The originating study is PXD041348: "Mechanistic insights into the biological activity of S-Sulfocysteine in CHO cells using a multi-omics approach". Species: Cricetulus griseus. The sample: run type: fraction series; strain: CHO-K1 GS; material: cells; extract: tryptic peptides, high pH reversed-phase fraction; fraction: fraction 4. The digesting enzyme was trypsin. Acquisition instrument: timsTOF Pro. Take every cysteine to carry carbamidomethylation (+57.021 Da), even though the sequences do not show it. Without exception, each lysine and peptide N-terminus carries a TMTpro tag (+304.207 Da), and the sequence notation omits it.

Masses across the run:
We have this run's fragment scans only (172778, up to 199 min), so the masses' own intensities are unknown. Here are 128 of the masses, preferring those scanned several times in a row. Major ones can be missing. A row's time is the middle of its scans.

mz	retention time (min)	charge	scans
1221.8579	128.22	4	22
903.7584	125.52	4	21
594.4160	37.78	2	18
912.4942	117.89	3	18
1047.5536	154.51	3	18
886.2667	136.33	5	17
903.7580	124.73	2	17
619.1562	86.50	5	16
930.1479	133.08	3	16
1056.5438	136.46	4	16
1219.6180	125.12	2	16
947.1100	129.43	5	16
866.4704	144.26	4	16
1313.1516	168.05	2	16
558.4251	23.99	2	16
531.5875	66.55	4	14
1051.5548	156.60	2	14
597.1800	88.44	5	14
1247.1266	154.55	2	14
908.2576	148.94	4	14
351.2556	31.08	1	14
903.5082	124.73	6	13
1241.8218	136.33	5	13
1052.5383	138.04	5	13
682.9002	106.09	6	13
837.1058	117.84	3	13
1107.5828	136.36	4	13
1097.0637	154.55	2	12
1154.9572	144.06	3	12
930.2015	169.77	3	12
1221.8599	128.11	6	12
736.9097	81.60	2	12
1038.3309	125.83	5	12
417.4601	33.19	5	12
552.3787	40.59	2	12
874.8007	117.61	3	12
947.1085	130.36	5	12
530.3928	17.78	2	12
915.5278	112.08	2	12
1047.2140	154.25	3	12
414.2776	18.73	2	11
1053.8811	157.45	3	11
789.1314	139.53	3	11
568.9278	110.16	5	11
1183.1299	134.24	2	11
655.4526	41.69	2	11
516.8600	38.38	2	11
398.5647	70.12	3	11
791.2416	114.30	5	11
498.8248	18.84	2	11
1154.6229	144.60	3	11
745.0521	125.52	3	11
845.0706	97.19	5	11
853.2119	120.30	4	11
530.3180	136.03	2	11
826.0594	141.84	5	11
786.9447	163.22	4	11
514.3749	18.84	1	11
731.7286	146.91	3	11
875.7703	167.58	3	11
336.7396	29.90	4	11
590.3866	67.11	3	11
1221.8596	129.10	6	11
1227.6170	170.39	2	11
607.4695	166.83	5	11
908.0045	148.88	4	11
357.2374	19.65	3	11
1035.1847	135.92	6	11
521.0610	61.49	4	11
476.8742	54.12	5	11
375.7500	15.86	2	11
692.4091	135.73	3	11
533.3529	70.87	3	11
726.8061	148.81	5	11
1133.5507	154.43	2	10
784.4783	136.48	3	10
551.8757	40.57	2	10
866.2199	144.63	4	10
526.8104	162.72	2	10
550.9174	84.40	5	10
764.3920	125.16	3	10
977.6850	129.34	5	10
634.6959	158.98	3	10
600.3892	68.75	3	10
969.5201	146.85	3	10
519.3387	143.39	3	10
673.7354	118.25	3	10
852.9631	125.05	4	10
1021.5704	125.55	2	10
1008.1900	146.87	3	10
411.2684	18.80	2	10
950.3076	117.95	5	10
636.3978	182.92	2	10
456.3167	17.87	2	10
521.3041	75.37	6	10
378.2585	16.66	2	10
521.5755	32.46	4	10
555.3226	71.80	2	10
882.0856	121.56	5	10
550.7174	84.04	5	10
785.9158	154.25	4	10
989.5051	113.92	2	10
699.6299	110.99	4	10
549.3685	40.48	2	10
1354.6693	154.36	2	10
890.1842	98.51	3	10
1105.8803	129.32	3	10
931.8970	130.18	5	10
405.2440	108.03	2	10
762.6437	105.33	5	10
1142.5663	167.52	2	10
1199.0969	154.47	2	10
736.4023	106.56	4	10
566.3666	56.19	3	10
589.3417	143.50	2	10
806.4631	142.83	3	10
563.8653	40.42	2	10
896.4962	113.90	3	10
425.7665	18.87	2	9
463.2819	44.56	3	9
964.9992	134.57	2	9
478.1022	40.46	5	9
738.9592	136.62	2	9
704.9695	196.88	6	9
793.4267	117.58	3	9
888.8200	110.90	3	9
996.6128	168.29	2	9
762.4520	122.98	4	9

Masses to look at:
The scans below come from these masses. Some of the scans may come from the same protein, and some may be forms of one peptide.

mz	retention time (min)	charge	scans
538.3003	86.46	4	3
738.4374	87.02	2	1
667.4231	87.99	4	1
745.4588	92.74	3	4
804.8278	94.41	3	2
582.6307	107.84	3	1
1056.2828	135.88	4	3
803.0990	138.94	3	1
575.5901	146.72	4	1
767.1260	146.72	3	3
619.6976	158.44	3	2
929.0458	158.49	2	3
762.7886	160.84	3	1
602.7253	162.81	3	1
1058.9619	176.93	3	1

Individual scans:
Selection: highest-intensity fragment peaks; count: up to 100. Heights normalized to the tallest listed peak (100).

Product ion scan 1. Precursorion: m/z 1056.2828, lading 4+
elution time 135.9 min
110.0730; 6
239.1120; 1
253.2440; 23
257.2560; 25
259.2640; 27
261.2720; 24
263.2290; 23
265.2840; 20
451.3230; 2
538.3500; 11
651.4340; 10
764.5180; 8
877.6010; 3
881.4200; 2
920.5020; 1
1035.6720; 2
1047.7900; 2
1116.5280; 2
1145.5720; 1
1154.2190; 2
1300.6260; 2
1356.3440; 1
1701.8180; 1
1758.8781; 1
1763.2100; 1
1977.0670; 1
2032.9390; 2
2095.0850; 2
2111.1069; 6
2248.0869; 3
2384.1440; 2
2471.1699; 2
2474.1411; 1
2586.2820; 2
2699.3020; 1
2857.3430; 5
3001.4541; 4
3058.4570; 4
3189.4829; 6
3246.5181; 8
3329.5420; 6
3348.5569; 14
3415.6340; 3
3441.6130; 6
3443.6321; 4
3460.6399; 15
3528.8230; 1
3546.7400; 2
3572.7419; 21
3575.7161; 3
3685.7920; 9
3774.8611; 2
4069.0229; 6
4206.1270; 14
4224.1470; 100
Proposed peptide: VLTVDARNHGDSPHSPDASYEAM[Oxidation]SQDIQDLLSK via the M+1 peak, low, 55% or something unlisted, low, 45%
Peaks accounted for:
451.3230  y1 +K
538.3500  y2 +S
651.4340  y3 +L
764.5180  y4 +L
110.0730  imm H

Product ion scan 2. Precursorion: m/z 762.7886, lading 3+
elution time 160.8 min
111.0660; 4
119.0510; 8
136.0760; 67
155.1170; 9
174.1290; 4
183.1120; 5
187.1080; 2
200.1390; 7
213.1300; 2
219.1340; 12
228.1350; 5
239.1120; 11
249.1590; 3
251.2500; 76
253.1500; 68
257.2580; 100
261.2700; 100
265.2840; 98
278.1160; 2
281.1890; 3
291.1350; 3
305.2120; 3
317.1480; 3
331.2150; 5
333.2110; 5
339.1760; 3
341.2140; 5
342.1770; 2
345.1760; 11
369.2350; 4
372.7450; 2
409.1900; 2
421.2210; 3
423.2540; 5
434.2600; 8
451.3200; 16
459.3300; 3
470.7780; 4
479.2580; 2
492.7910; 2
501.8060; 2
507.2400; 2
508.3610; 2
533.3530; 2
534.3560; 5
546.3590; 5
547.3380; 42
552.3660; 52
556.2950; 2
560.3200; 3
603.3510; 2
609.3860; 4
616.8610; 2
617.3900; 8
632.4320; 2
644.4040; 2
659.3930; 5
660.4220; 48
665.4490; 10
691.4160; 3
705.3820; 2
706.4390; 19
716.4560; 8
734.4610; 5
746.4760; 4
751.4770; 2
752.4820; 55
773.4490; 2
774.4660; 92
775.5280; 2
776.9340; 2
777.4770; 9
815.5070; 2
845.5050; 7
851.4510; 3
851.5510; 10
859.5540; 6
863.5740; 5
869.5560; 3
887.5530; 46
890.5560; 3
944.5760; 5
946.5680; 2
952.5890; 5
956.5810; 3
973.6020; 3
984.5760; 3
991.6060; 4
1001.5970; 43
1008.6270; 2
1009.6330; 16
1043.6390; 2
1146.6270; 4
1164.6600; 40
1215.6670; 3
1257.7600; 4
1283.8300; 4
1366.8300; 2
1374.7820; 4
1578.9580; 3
Proposed peptide: ELINLNYLGTVSLTK, high, 99%
Peaks accounted for:
451.3200  y1 +K
552.3660  y2 +T
665.4490  y3 +L
752.4820  y4 +S
851.5510  y5 +V
952.5890  y6 +T
1009.6330  y7 +G
434.2600  b1 +E
547.3380  b2 +L
660.4220  b3 +I
774.4660  b4 +N
887.5530  b5 +L
1001.5970  b6 +N
1164.6600  b7 +Y
534.3560  y2-H2O
734.4610  y4-H2O
991.6060  y7-H2O
691.4160  y10-H2O²⁺
869.5560  b5-H2O
984.5760  b6-NH3
1146.6270  b7-H2O
632.4320  a3
746.4760  a4
859.5540  a5
973.6020  a6
187.1080  internal-VS
200.1390  internal-IN-CO
228.1350  internal-IN
342.1770  internal-NLN
345.1760  internal-GTVS
136.0760  imm Y
305.2120  intact tag
Likely co-fragmented peptide: LQAVEVVITHLAPGTK, 3+, precursor 762.13. Ions: b2 546.3590, y3 609.3860, b3 617.3900, y4 706.4390, y5 777.4770, b5 845.5050, y6 890.5560, b6 944.5760, b7 1043.6390, b12 1578.9580

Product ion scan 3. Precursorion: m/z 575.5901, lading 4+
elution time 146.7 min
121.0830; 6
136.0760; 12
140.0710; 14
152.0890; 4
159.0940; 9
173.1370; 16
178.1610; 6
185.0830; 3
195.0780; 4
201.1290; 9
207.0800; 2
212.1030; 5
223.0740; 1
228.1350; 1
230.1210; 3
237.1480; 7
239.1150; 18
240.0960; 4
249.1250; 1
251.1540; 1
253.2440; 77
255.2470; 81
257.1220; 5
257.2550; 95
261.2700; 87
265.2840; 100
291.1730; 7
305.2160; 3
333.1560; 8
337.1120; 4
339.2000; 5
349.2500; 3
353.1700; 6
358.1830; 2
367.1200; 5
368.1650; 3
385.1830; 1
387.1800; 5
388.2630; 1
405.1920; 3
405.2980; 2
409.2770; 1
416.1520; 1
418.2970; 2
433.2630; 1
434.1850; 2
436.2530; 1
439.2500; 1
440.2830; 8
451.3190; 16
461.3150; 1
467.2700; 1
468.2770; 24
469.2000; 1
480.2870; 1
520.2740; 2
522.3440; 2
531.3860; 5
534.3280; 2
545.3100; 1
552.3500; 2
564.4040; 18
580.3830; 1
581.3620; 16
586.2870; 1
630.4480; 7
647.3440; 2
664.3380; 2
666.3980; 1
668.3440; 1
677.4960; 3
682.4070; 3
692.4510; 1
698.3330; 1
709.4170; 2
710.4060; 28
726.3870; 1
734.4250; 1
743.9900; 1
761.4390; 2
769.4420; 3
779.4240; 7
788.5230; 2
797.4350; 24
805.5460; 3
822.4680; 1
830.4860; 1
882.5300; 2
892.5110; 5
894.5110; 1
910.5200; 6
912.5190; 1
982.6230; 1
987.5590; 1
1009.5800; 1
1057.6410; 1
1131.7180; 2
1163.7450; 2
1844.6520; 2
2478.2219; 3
Proposed peptide: YLESLVQTQQQLIK, high, 99%
Peaks accounted for:
451.3190  y1 +K
564.4040  y2 +I
805.5460  y4 +QL
468.2770  b1 +Y
581.3620  b2 +L
710.4060  b3 +E
797.4350  b4 +S
910.5200  b5 +L
1009.5800  b6 +V
788.5230  y4-NH3
779.4240  b4-H2O
892.5110  b5-H2O
440.2830  a1
682.4070  a3
769.4420  a4
882.5300  a5
385.1830  internal-QQQ
136.0760  imm Y
305.2160  intact tag

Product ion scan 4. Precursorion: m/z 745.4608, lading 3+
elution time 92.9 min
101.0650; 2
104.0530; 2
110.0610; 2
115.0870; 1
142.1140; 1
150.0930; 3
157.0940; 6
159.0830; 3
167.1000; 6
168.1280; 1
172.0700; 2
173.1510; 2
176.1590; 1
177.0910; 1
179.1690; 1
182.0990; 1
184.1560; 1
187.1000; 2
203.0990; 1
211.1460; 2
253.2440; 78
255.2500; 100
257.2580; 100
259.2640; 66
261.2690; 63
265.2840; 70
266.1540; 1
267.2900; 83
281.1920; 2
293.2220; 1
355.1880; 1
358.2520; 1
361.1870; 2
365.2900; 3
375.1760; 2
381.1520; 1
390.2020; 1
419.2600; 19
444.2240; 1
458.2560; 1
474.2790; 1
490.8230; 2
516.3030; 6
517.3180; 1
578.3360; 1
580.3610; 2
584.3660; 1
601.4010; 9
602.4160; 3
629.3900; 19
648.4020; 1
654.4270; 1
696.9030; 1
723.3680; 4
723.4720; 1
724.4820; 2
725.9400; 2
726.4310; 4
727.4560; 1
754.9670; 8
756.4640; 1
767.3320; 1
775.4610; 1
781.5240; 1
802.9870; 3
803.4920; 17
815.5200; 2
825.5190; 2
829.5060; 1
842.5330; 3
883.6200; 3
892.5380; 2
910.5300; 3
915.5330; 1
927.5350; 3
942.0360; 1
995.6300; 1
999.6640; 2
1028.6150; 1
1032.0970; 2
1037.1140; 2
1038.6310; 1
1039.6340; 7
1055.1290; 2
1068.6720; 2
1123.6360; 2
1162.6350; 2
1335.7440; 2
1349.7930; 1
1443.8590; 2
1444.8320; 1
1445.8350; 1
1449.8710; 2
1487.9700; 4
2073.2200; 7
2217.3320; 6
Proposed peptide: NPLPPSVGVADKK, fairly high, 90%
Peaks accounted for:
883.6200  y2 +KK
754.9670  y9²⁺
803.4920  y10²⁺ +P
419.2600  b1 +N
516.3030  b2 +P
629.3900  b3 +L
910.5300  b6 +PPS
892.5380  b12²⁺
490.8230  y3-H2O²⁺
601.4010  a3

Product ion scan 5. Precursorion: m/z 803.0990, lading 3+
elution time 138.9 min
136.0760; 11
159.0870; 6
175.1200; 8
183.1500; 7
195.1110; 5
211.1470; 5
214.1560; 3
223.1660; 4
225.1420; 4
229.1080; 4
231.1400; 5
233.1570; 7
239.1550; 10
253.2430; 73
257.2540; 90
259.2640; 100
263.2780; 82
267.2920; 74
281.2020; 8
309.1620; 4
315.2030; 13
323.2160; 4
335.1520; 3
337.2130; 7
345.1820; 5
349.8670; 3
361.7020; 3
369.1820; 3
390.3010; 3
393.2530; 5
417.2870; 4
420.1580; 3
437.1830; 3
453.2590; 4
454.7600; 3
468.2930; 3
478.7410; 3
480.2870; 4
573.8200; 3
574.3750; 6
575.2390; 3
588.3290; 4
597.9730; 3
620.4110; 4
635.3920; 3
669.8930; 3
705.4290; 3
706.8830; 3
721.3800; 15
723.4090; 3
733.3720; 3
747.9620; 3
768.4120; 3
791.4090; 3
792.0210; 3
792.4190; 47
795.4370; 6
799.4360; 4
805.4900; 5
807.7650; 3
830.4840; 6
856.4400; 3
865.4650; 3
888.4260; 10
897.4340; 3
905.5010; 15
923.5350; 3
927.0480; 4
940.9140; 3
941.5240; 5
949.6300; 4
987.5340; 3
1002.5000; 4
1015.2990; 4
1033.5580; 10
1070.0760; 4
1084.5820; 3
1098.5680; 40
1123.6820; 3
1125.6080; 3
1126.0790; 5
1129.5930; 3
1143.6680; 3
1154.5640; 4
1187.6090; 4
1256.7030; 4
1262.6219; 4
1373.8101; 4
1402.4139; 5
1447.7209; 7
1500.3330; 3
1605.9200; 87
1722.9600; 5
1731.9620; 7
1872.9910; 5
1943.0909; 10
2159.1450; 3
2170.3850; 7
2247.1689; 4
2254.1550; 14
Proposed peptide: IGMDALQIYPISQANANQR, fairly high, 90%
Peaks accounted for:
175.1200  y1 +R
888.4260  y8
1098.5680  y10 +PI
721.3800  b4
792.4190  b5 +A
905.5010  b6 +L
1033.5580  b7 +Q
799.4360  y14-H2O²⁺
390.3010  a1
136.0760  imm Y

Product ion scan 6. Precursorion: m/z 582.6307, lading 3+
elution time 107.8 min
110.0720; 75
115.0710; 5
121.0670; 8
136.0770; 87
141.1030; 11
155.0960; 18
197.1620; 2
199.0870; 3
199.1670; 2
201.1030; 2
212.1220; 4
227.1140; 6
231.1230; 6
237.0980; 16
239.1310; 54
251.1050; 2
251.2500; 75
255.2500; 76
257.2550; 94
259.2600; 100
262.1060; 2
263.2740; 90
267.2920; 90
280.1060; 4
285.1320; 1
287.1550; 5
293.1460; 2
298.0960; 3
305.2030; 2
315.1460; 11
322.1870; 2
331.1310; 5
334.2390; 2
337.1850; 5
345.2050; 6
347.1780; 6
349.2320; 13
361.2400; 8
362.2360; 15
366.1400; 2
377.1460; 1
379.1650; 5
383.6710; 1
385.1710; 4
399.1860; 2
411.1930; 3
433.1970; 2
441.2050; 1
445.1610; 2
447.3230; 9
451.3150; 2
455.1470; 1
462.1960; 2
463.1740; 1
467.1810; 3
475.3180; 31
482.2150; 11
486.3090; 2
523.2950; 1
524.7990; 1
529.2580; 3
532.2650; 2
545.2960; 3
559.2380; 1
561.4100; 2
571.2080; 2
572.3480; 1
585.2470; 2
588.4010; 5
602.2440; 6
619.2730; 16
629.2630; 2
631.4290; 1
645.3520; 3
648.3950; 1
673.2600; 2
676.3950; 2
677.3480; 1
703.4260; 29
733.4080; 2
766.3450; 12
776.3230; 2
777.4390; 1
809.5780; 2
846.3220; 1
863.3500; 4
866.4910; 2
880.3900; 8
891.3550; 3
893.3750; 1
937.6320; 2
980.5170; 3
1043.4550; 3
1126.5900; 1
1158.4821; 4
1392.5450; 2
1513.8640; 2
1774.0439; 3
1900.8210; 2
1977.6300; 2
Proposed peptide: GLIDYNFHCFR, high, 99%
Peaks accounted for:
322.1870  y2 +FR
482.2150  y3 +C
619.2730  y4 +H
766.3450  y5 +F
383.6710  y5²⁺
880.3900  y6 +N
1043.4550  y7 +Y
1158.4821  y8 +D
362.2360  b1 +G
475.3180  b2 +L
588.4010  b3 +I
703.4260  b4 +D
866.4910  b5 +Y
602.2440  y4-NH3
863.3500  y6-NH3
334.2390  a1
447.3230  a2
445.1610  internal-FHC
110.0720  imm H
136.0770  imm Y

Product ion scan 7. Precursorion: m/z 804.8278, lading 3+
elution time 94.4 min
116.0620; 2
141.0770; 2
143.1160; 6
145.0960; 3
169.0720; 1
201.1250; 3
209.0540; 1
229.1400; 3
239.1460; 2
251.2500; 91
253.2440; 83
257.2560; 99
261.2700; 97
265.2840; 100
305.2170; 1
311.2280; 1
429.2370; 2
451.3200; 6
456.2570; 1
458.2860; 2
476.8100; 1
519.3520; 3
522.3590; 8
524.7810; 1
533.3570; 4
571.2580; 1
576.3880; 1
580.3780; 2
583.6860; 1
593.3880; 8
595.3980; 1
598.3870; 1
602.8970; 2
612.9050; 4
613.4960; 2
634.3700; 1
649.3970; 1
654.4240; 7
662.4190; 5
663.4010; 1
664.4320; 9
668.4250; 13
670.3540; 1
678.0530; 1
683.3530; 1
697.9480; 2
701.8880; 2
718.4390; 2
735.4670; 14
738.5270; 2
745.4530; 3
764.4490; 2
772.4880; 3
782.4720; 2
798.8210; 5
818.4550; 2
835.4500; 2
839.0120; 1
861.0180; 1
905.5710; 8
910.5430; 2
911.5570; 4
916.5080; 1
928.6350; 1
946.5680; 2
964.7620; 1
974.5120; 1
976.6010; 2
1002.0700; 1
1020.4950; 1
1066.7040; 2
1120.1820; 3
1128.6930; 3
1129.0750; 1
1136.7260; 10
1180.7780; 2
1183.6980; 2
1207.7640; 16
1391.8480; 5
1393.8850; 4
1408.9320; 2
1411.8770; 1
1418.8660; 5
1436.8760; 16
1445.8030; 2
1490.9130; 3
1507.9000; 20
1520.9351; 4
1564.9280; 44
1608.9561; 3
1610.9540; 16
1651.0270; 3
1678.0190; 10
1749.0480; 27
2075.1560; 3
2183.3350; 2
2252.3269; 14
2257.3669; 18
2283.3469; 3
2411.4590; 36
Proposed peptide: KGTGIAAQTAGIAAAAK, high, 99%
Peaks accounted for:
451.3200  y1 +K
522.3590  y2 +A
593.3880  y3 +A
664.4320  y4 +A
735.4670  y5 +A
905.5710  y7 +GI
976.6010  y8 +A
476.8100  b4²⁺
533.3570  b5²⁺ +I
1136.7260  b6 +A
1207.7640  b7 +A
668.4250  b8²⁺ +Q
1436.8760  b9 +T
1507.9000  b10 +A
1564.9280  b11 +G
1678.0190  b12 +I
1749.0480  b13 +A
910.5430  b14²⁺ +A
718.4390  y5-NH3
1418.8660  b9-H2O
745.4530  b10-H2O²⁺
798.8210  parent-H2O³⁺

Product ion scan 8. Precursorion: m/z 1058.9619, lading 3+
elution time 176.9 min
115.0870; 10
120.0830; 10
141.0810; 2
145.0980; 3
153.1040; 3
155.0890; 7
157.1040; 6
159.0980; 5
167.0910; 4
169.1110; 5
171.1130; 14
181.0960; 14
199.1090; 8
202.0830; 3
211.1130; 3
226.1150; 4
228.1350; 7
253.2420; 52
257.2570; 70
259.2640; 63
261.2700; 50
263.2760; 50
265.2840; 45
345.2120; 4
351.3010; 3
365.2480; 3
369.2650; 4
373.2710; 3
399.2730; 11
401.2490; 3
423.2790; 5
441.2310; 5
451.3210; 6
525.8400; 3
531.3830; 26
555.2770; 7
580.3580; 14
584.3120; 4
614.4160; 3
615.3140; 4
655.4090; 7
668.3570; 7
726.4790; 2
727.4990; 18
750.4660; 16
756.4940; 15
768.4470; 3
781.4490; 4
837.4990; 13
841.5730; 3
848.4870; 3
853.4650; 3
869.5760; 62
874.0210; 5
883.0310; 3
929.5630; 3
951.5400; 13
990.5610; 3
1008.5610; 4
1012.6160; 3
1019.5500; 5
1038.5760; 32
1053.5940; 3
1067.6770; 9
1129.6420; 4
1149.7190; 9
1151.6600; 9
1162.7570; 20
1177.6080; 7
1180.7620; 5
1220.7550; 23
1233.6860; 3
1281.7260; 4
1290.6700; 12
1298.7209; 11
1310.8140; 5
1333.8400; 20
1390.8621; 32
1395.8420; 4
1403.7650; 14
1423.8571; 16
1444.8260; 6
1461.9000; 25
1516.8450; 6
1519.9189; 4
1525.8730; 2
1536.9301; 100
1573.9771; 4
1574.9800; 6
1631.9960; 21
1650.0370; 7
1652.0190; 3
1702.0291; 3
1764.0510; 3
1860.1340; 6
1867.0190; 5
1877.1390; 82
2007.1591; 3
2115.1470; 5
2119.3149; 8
Proposed peptide: LIPQLPTLENLLNIFISNSGIEK, high, 99%
Peaks accounted for:
451.3210  y1 +K
580.3580  y2 +E
750.4660  y4 +GI
837.4990  y5 +S
951.5400  y6 +N
1038.5760  y7 +S
1151.6600  y8 +I
1298.7209  y9 +F
1525.8730  y11 +NI
531.3830  b2 +LI
756.4940  b4 +PQ
869.5760  b5 +L
1067.6770  b7 +PT
1180.7620  b8 +L
1423.8571  b10 +EN
1536.9301  b11 +L
1764.0510  b13 +LN
1877.1390  b14 +I
1162.7570  b8-H2O
1519.9189  b11-NH3
1631.9960  b12-H2O
1860.1340  b14-NH3
2007.1591  b15-NH3
1395.8420  a10
171.1130  internal-GI
181.0960  internal-PT-H2O
199.1090  internal-PT
202.0830  internal-SN
228.1350  internal-NL
441.2310  internal-PTLE
555.2770  internal-PTLEN
668.3570  internal-PTLENL
120.0830  imm F

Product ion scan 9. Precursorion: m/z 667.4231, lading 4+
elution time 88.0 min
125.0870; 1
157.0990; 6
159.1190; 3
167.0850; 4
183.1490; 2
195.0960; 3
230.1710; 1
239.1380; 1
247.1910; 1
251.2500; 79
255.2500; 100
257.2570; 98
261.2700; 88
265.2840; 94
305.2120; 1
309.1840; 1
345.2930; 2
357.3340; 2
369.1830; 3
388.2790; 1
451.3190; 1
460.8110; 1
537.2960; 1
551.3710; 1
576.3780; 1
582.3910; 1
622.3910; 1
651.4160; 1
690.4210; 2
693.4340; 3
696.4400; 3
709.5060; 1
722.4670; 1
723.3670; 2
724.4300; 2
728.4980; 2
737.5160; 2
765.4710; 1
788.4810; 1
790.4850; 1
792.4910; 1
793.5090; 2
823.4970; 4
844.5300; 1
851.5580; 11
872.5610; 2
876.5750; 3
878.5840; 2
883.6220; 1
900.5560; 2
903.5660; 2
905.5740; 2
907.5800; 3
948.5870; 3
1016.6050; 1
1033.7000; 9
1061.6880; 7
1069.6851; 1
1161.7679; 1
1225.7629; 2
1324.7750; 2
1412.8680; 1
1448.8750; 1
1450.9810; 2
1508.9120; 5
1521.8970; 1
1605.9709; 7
Compared with scan 4, the neutral mass is about 432.30 Da heavier. Shared peaks include that scan's y2. Shifted by that mass: scan 4's b1 to 851.5580 (b2 here), b3 to 1061.6880 (b4 here).
Proposed peptide: KNPLPPSVGVADKK, fairly high, 90%
Peaks accounted for:
451.3190  y1 +K
883.6220  y2 +K
1069.6851  y4 +AD
1225.7629  y6 +GV
1508.9120  y9 +PSV
1605.9709  y10 +P
737.5160  b1 +K
851.5580  b2 +N
1061.6880  b4 +PL
790.4850  b10-H2O²⁺
1033.7000  a4
305.2120  intact tag

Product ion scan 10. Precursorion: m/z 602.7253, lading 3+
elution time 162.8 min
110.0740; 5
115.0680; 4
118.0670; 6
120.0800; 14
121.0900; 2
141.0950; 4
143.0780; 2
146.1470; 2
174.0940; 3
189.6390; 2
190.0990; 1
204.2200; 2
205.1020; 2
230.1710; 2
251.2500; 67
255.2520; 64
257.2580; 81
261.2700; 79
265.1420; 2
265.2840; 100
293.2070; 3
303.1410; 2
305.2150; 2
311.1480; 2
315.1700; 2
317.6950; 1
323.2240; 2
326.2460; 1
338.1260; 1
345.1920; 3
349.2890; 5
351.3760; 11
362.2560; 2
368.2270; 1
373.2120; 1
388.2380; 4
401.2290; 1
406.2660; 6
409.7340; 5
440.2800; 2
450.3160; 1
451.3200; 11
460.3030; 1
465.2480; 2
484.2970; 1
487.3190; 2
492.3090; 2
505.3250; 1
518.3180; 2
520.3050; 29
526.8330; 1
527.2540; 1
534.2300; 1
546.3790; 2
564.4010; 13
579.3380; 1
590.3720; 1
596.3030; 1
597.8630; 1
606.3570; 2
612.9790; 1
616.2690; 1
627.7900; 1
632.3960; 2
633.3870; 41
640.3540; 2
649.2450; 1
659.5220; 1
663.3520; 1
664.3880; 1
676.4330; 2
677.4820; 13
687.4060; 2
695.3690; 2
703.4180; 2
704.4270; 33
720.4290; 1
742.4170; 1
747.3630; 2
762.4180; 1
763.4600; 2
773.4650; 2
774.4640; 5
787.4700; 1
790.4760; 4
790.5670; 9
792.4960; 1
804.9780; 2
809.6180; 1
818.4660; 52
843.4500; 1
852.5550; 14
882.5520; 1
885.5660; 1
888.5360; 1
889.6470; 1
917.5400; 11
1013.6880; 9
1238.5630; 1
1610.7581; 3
Proposed peptide: TNLANVVLLLK, high, 99%
Peaks accounted for:
451.3200  y1 +K
564.4010  y2 +L
677.4820  y3 +L
790.5670  y4 +L
889.6470  y5 +V
406.2660  b1 +T
520.3050  b2 +N
633.3870  b3 +L
704.4270  b4 +A
818.4660  b5 +N
917.5400  b6 +V
687.4060  b4-NH3
492.3090  a2
676.4330  a4
790.4760  a5
326.2460  internal-VLL
305.2150  intact tag

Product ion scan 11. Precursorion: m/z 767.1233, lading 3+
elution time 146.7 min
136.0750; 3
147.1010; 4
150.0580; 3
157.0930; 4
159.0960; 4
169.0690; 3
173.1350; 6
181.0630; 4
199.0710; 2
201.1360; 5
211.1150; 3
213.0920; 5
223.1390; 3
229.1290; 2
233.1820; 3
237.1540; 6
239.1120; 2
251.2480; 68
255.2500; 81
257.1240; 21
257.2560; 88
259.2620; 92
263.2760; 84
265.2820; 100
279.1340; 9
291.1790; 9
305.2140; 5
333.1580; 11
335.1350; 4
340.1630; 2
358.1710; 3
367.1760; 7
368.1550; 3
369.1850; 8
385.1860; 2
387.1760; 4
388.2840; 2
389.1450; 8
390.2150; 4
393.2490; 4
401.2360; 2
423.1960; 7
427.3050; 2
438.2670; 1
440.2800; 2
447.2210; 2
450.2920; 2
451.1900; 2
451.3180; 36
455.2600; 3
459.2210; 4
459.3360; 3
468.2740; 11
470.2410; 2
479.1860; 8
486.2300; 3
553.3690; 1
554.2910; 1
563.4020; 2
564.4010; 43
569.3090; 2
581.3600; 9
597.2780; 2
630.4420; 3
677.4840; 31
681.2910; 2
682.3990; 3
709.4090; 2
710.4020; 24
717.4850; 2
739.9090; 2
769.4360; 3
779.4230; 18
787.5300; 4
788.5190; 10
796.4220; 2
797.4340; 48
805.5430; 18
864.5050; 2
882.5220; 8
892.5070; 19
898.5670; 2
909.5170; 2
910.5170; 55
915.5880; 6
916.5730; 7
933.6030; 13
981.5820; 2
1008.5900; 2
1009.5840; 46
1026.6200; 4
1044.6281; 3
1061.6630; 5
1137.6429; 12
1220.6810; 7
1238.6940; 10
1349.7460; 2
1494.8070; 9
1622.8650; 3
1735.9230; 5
The same neutral mass as scan 3, in a different charge state and at about the same time. Recurring here: scan 3's b2, b3, b4, b5, b6, y1, y2 and y4.
Proposed peptide: YLESLVQTQQQLIK, high, 99%
Peaks accounted for:
451.3180  y1 +K
564.4010  y2 +I
677.4840  y3 +L
805.5430  y4 +Q
933.6030  y5 +Q
1061.6630  y6 +Q
468.2740  b1 +Y
581.3600  b2 +L
710.4020  b3 +E
797.4340  b4 +S
910.5170  b5 +L
1009.5840  b6 +V
1137.6429  b7 +Q
1238.6940  b8 +T
1494.8070  b10 +QQ
1622.8650  b11 +Q
787.5300  y4-H2O
788.5190  y4-NH3
916.5730  y5-NH3
1044.6281  y6-NH3
779.4230  b4-H2O
892.5070  b5-H2O
1220.6810  b8-H2O
440.2800  a1
553.3690  a2
769.4360  a4
882.5220  a5
340.1630  internal-QTQ-H2O
358.1710  internal-QTQ
486.2300  internal-QTQQ
136.0750  imm Y
305.2140  intact tag

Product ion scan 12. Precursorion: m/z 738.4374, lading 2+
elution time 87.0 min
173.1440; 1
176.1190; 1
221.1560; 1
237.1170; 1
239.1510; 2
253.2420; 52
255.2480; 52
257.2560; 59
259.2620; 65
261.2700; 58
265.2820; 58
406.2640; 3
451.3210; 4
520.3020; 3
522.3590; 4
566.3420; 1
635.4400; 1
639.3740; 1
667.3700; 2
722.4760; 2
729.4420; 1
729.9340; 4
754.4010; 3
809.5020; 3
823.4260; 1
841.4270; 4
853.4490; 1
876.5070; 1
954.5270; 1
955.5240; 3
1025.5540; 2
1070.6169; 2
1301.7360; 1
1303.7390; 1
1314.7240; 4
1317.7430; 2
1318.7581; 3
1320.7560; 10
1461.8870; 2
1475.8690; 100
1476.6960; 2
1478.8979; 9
Proposed peptide: TNFSSIAK, fairly high, 90%
Peaks accounted for:
451.3210  y1 +K
522.3590  y2 +A
635.4400  y3 +I
722.4760  y4 +S
809.5020  y5 +S
1070.6169  y7 +NF
406.2640  b1 +T
520.3020  b2 +N
667.3700  b3 +F
754.4010  b4 +S
841.4270  b5 +S
954.5270  b6 +I
1025.5540  b7 +A
823.4260  b5-H2O
639.3740  a3
729.4420  parent-H2O²⁺
729.9340  parent-NH3²⁺
1475.8690  parent

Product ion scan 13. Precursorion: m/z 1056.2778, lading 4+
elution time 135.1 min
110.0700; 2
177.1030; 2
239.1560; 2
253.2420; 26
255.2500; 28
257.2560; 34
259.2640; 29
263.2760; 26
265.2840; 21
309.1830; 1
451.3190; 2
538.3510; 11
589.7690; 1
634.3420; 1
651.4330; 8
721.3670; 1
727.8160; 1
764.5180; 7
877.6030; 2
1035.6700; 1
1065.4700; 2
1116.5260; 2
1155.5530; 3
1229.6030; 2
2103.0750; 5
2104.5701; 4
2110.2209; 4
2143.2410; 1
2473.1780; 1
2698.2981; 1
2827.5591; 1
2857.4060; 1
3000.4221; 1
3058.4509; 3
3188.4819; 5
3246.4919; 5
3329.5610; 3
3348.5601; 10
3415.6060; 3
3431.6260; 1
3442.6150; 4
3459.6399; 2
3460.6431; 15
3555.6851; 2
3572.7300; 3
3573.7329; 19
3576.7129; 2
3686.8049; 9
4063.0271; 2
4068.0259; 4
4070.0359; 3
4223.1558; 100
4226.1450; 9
Proposed peptide: VLTVDARNHGDSPHSPDASYEAM[Oxidation]SQDIQDLLSK via the M+1 peak, low, 40% or VLTVDARN[Deamidated]HGDSPHSPDASYEAM[Oxidation]SQDIQDLLSK, very low, 10% or VLTVDARNHGDSPHSPDASYEAM[Oxidation]SQ[Deamidated]DIQDLLSK, very low, 5% or VLTVDARNHGDSPHSPDASYEAM[Oxidation]SQDIQ[Deamidated]DLLSK, very low, 5% or something unlisted, low, 40%
Fragments explained for the leading candidate:
451.3190  y1 +K
538.3510  y2 +S
651.4330  y3 +L
764.5180  y4 +L
110.0700  imm H

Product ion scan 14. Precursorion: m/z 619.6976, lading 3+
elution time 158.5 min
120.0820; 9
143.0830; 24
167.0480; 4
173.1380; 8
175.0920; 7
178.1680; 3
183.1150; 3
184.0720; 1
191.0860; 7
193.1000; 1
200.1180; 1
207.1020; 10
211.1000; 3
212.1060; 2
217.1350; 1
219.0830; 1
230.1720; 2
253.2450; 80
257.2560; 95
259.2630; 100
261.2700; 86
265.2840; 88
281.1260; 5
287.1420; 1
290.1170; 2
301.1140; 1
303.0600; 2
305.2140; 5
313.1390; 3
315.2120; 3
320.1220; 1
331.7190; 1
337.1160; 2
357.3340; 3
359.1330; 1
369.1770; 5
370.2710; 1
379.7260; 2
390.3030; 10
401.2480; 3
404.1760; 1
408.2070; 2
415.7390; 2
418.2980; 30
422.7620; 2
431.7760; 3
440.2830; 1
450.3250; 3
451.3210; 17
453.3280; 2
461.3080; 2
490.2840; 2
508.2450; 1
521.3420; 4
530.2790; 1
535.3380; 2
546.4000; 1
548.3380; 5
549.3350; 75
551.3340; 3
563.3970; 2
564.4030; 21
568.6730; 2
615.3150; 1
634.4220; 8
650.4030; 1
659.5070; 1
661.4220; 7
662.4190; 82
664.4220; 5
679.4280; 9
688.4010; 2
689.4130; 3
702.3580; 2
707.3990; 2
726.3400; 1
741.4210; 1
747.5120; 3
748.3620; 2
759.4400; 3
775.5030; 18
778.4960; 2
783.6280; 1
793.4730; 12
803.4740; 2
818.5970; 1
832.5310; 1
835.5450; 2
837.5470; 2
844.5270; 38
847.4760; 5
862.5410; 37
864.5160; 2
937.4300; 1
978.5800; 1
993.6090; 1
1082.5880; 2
Proposed peptide: LMLISMANDLK, high, 99%
Peaks accounted for:
451.3210  y1 +K
564.4030  y2 +L
679.4280  y3 +D
793.4730  y4 +N
864.5160  y5 +A
1082.5880  y7 +SM
418.2980  b1 +L
549.3350  b2 +M
662.4190  b3 +L
775.5030  b4 +I
862.5410  b5 +S
661.4220  y3-H2O
847.4760  y5-NH3
844.5270  b5-H2O
390.3030  a1
521.3420  a2
634.4220  a3
747.5120  a4
290.1170  internal-SMA
301.1140  internal-AND
305.2140  intact tag

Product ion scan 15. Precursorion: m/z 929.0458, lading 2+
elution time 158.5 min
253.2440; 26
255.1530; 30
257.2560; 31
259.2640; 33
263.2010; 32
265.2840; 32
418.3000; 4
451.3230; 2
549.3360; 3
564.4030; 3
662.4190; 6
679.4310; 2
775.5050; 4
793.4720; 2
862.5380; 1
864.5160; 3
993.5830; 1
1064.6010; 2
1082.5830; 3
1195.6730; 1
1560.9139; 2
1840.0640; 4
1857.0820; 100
The same neutral mass as scan 14, at another charge and at about the same time. Recurring here: scan 14's b4, b5, y1, y2, y3, y4, y5 and y7.
Proposed peptide: LMLISMANDLK, fairly high, 90%
Peaks accounted for:
451.3230  y1 +K
564.4030  y2 +L
679.4310  y3 +D
793.4720  y4 +N
864.5160  y5 +A
1082.5830  y7 +SM
1195.6730  y8 +I
418.3000  b1 +L
549.3360  b2 +M
662.4190  b3 +L
775.5050  b4 +I
862.5380  b5 +S
993.5830  b6 +M
1064.6010  b7 +A
1857.0820  parent

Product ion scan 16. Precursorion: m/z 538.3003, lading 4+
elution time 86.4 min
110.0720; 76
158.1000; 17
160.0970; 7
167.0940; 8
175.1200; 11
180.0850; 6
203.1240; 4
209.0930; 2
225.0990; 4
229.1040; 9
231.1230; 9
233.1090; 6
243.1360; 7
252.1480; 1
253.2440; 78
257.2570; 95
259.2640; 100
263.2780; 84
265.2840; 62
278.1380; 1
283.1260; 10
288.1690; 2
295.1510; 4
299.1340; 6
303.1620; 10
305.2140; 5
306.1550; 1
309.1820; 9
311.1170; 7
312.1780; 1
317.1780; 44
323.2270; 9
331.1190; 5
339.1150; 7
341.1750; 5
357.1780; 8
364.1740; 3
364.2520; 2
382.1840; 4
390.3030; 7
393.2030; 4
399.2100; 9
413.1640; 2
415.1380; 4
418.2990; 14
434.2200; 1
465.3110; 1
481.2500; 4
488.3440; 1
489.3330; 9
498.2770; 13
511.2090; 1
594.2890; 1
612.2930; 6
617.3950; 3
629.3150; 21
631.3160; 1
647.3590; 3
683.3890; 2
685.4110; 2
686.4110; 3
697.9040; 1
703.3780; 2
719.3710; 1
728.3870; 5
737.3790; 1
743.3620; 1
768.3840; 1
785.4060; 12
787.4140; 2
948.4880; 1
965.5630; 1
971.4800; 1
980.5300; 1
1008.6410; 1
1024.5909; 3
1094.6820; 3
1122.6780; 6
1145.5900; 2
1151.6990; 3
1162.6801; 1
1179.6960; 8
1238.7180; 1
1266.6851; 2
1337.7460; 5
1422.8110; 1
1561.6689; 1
Proposed peptide: unidentified

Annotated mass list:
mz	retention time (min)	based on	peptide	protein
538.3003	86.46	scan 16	not assigned	-
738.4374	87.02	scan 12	TNFSSIAK	Abhd11
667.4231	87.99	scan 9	KNPLPPSVGVADKK	Serbp1
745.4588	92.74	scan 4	NPLPPSVGVADKK	Serbp1
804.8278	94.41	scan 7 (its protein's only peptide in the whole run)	KGTGIAAQTAGIAAAAK	Mrps11 (rests on one peptide)
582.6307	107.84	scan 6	GLIDYNFHCFR	Rragd
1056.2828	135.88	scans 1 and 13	VLTVDARNHGDSPHSPDASYEAM[Oxidation]SQDIQDLLSK via the M+1 peak (uncertain)	Abhd11, if the peptide is right
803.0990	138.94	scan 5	IGMDALQIYPISQANANQR	Dhx38
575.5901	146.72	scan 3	YLESLVQTQQQLIK	Snx2
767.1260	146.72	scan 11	YLESLVQTQQQLIK	Snx2
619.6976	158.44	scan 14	LMLISMANDLK	Dehydrogenase/reductase 7 (G3IAP8)
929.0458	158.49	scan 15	LMLISMANDLK	Dehydrogenase/reductase 7 (G3IAP8)
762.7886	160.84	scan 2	ELINLNYLGTVSLTK	Dehydrogenase/reductase 7 (G3IAP8)
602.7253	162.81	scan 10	TNLANVVLLLK	Dhx38
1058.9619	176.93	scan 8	LIPQLPTLENLLNIFISNSGIEK	Rragd

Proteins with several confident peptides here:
- Scans 2, 14 and 15: 2 peptides of Dehydrogenase/reductase 7 (LOC100752553, G3IAP8). These scans cover residues 157-171 and 272-282 of its 338 residues.
- Scans 4 and 9: 2 peptides of Plasminogen activator inhibitor 1 RNA-binding protein isoform X2 (Serbp1, A0A8C2MCV4). These scans cover residues 79-92 of its 407 residues.
- Scans 5 and 10: 2 peptides of Pre-mRNA-splicing factor ATP-dependent RNA helicase PRP16 (Dhx38, G3HAH5). These scans cover residues 835-853 and 889-899 of its 1227 residues.
- Scans 6 and 8: 2 peptides of Ras-related GTP-binding protein (Rragd, A0A8C2LBW5). These scans cover residues 279-301 and 393-403 of its 442 residues.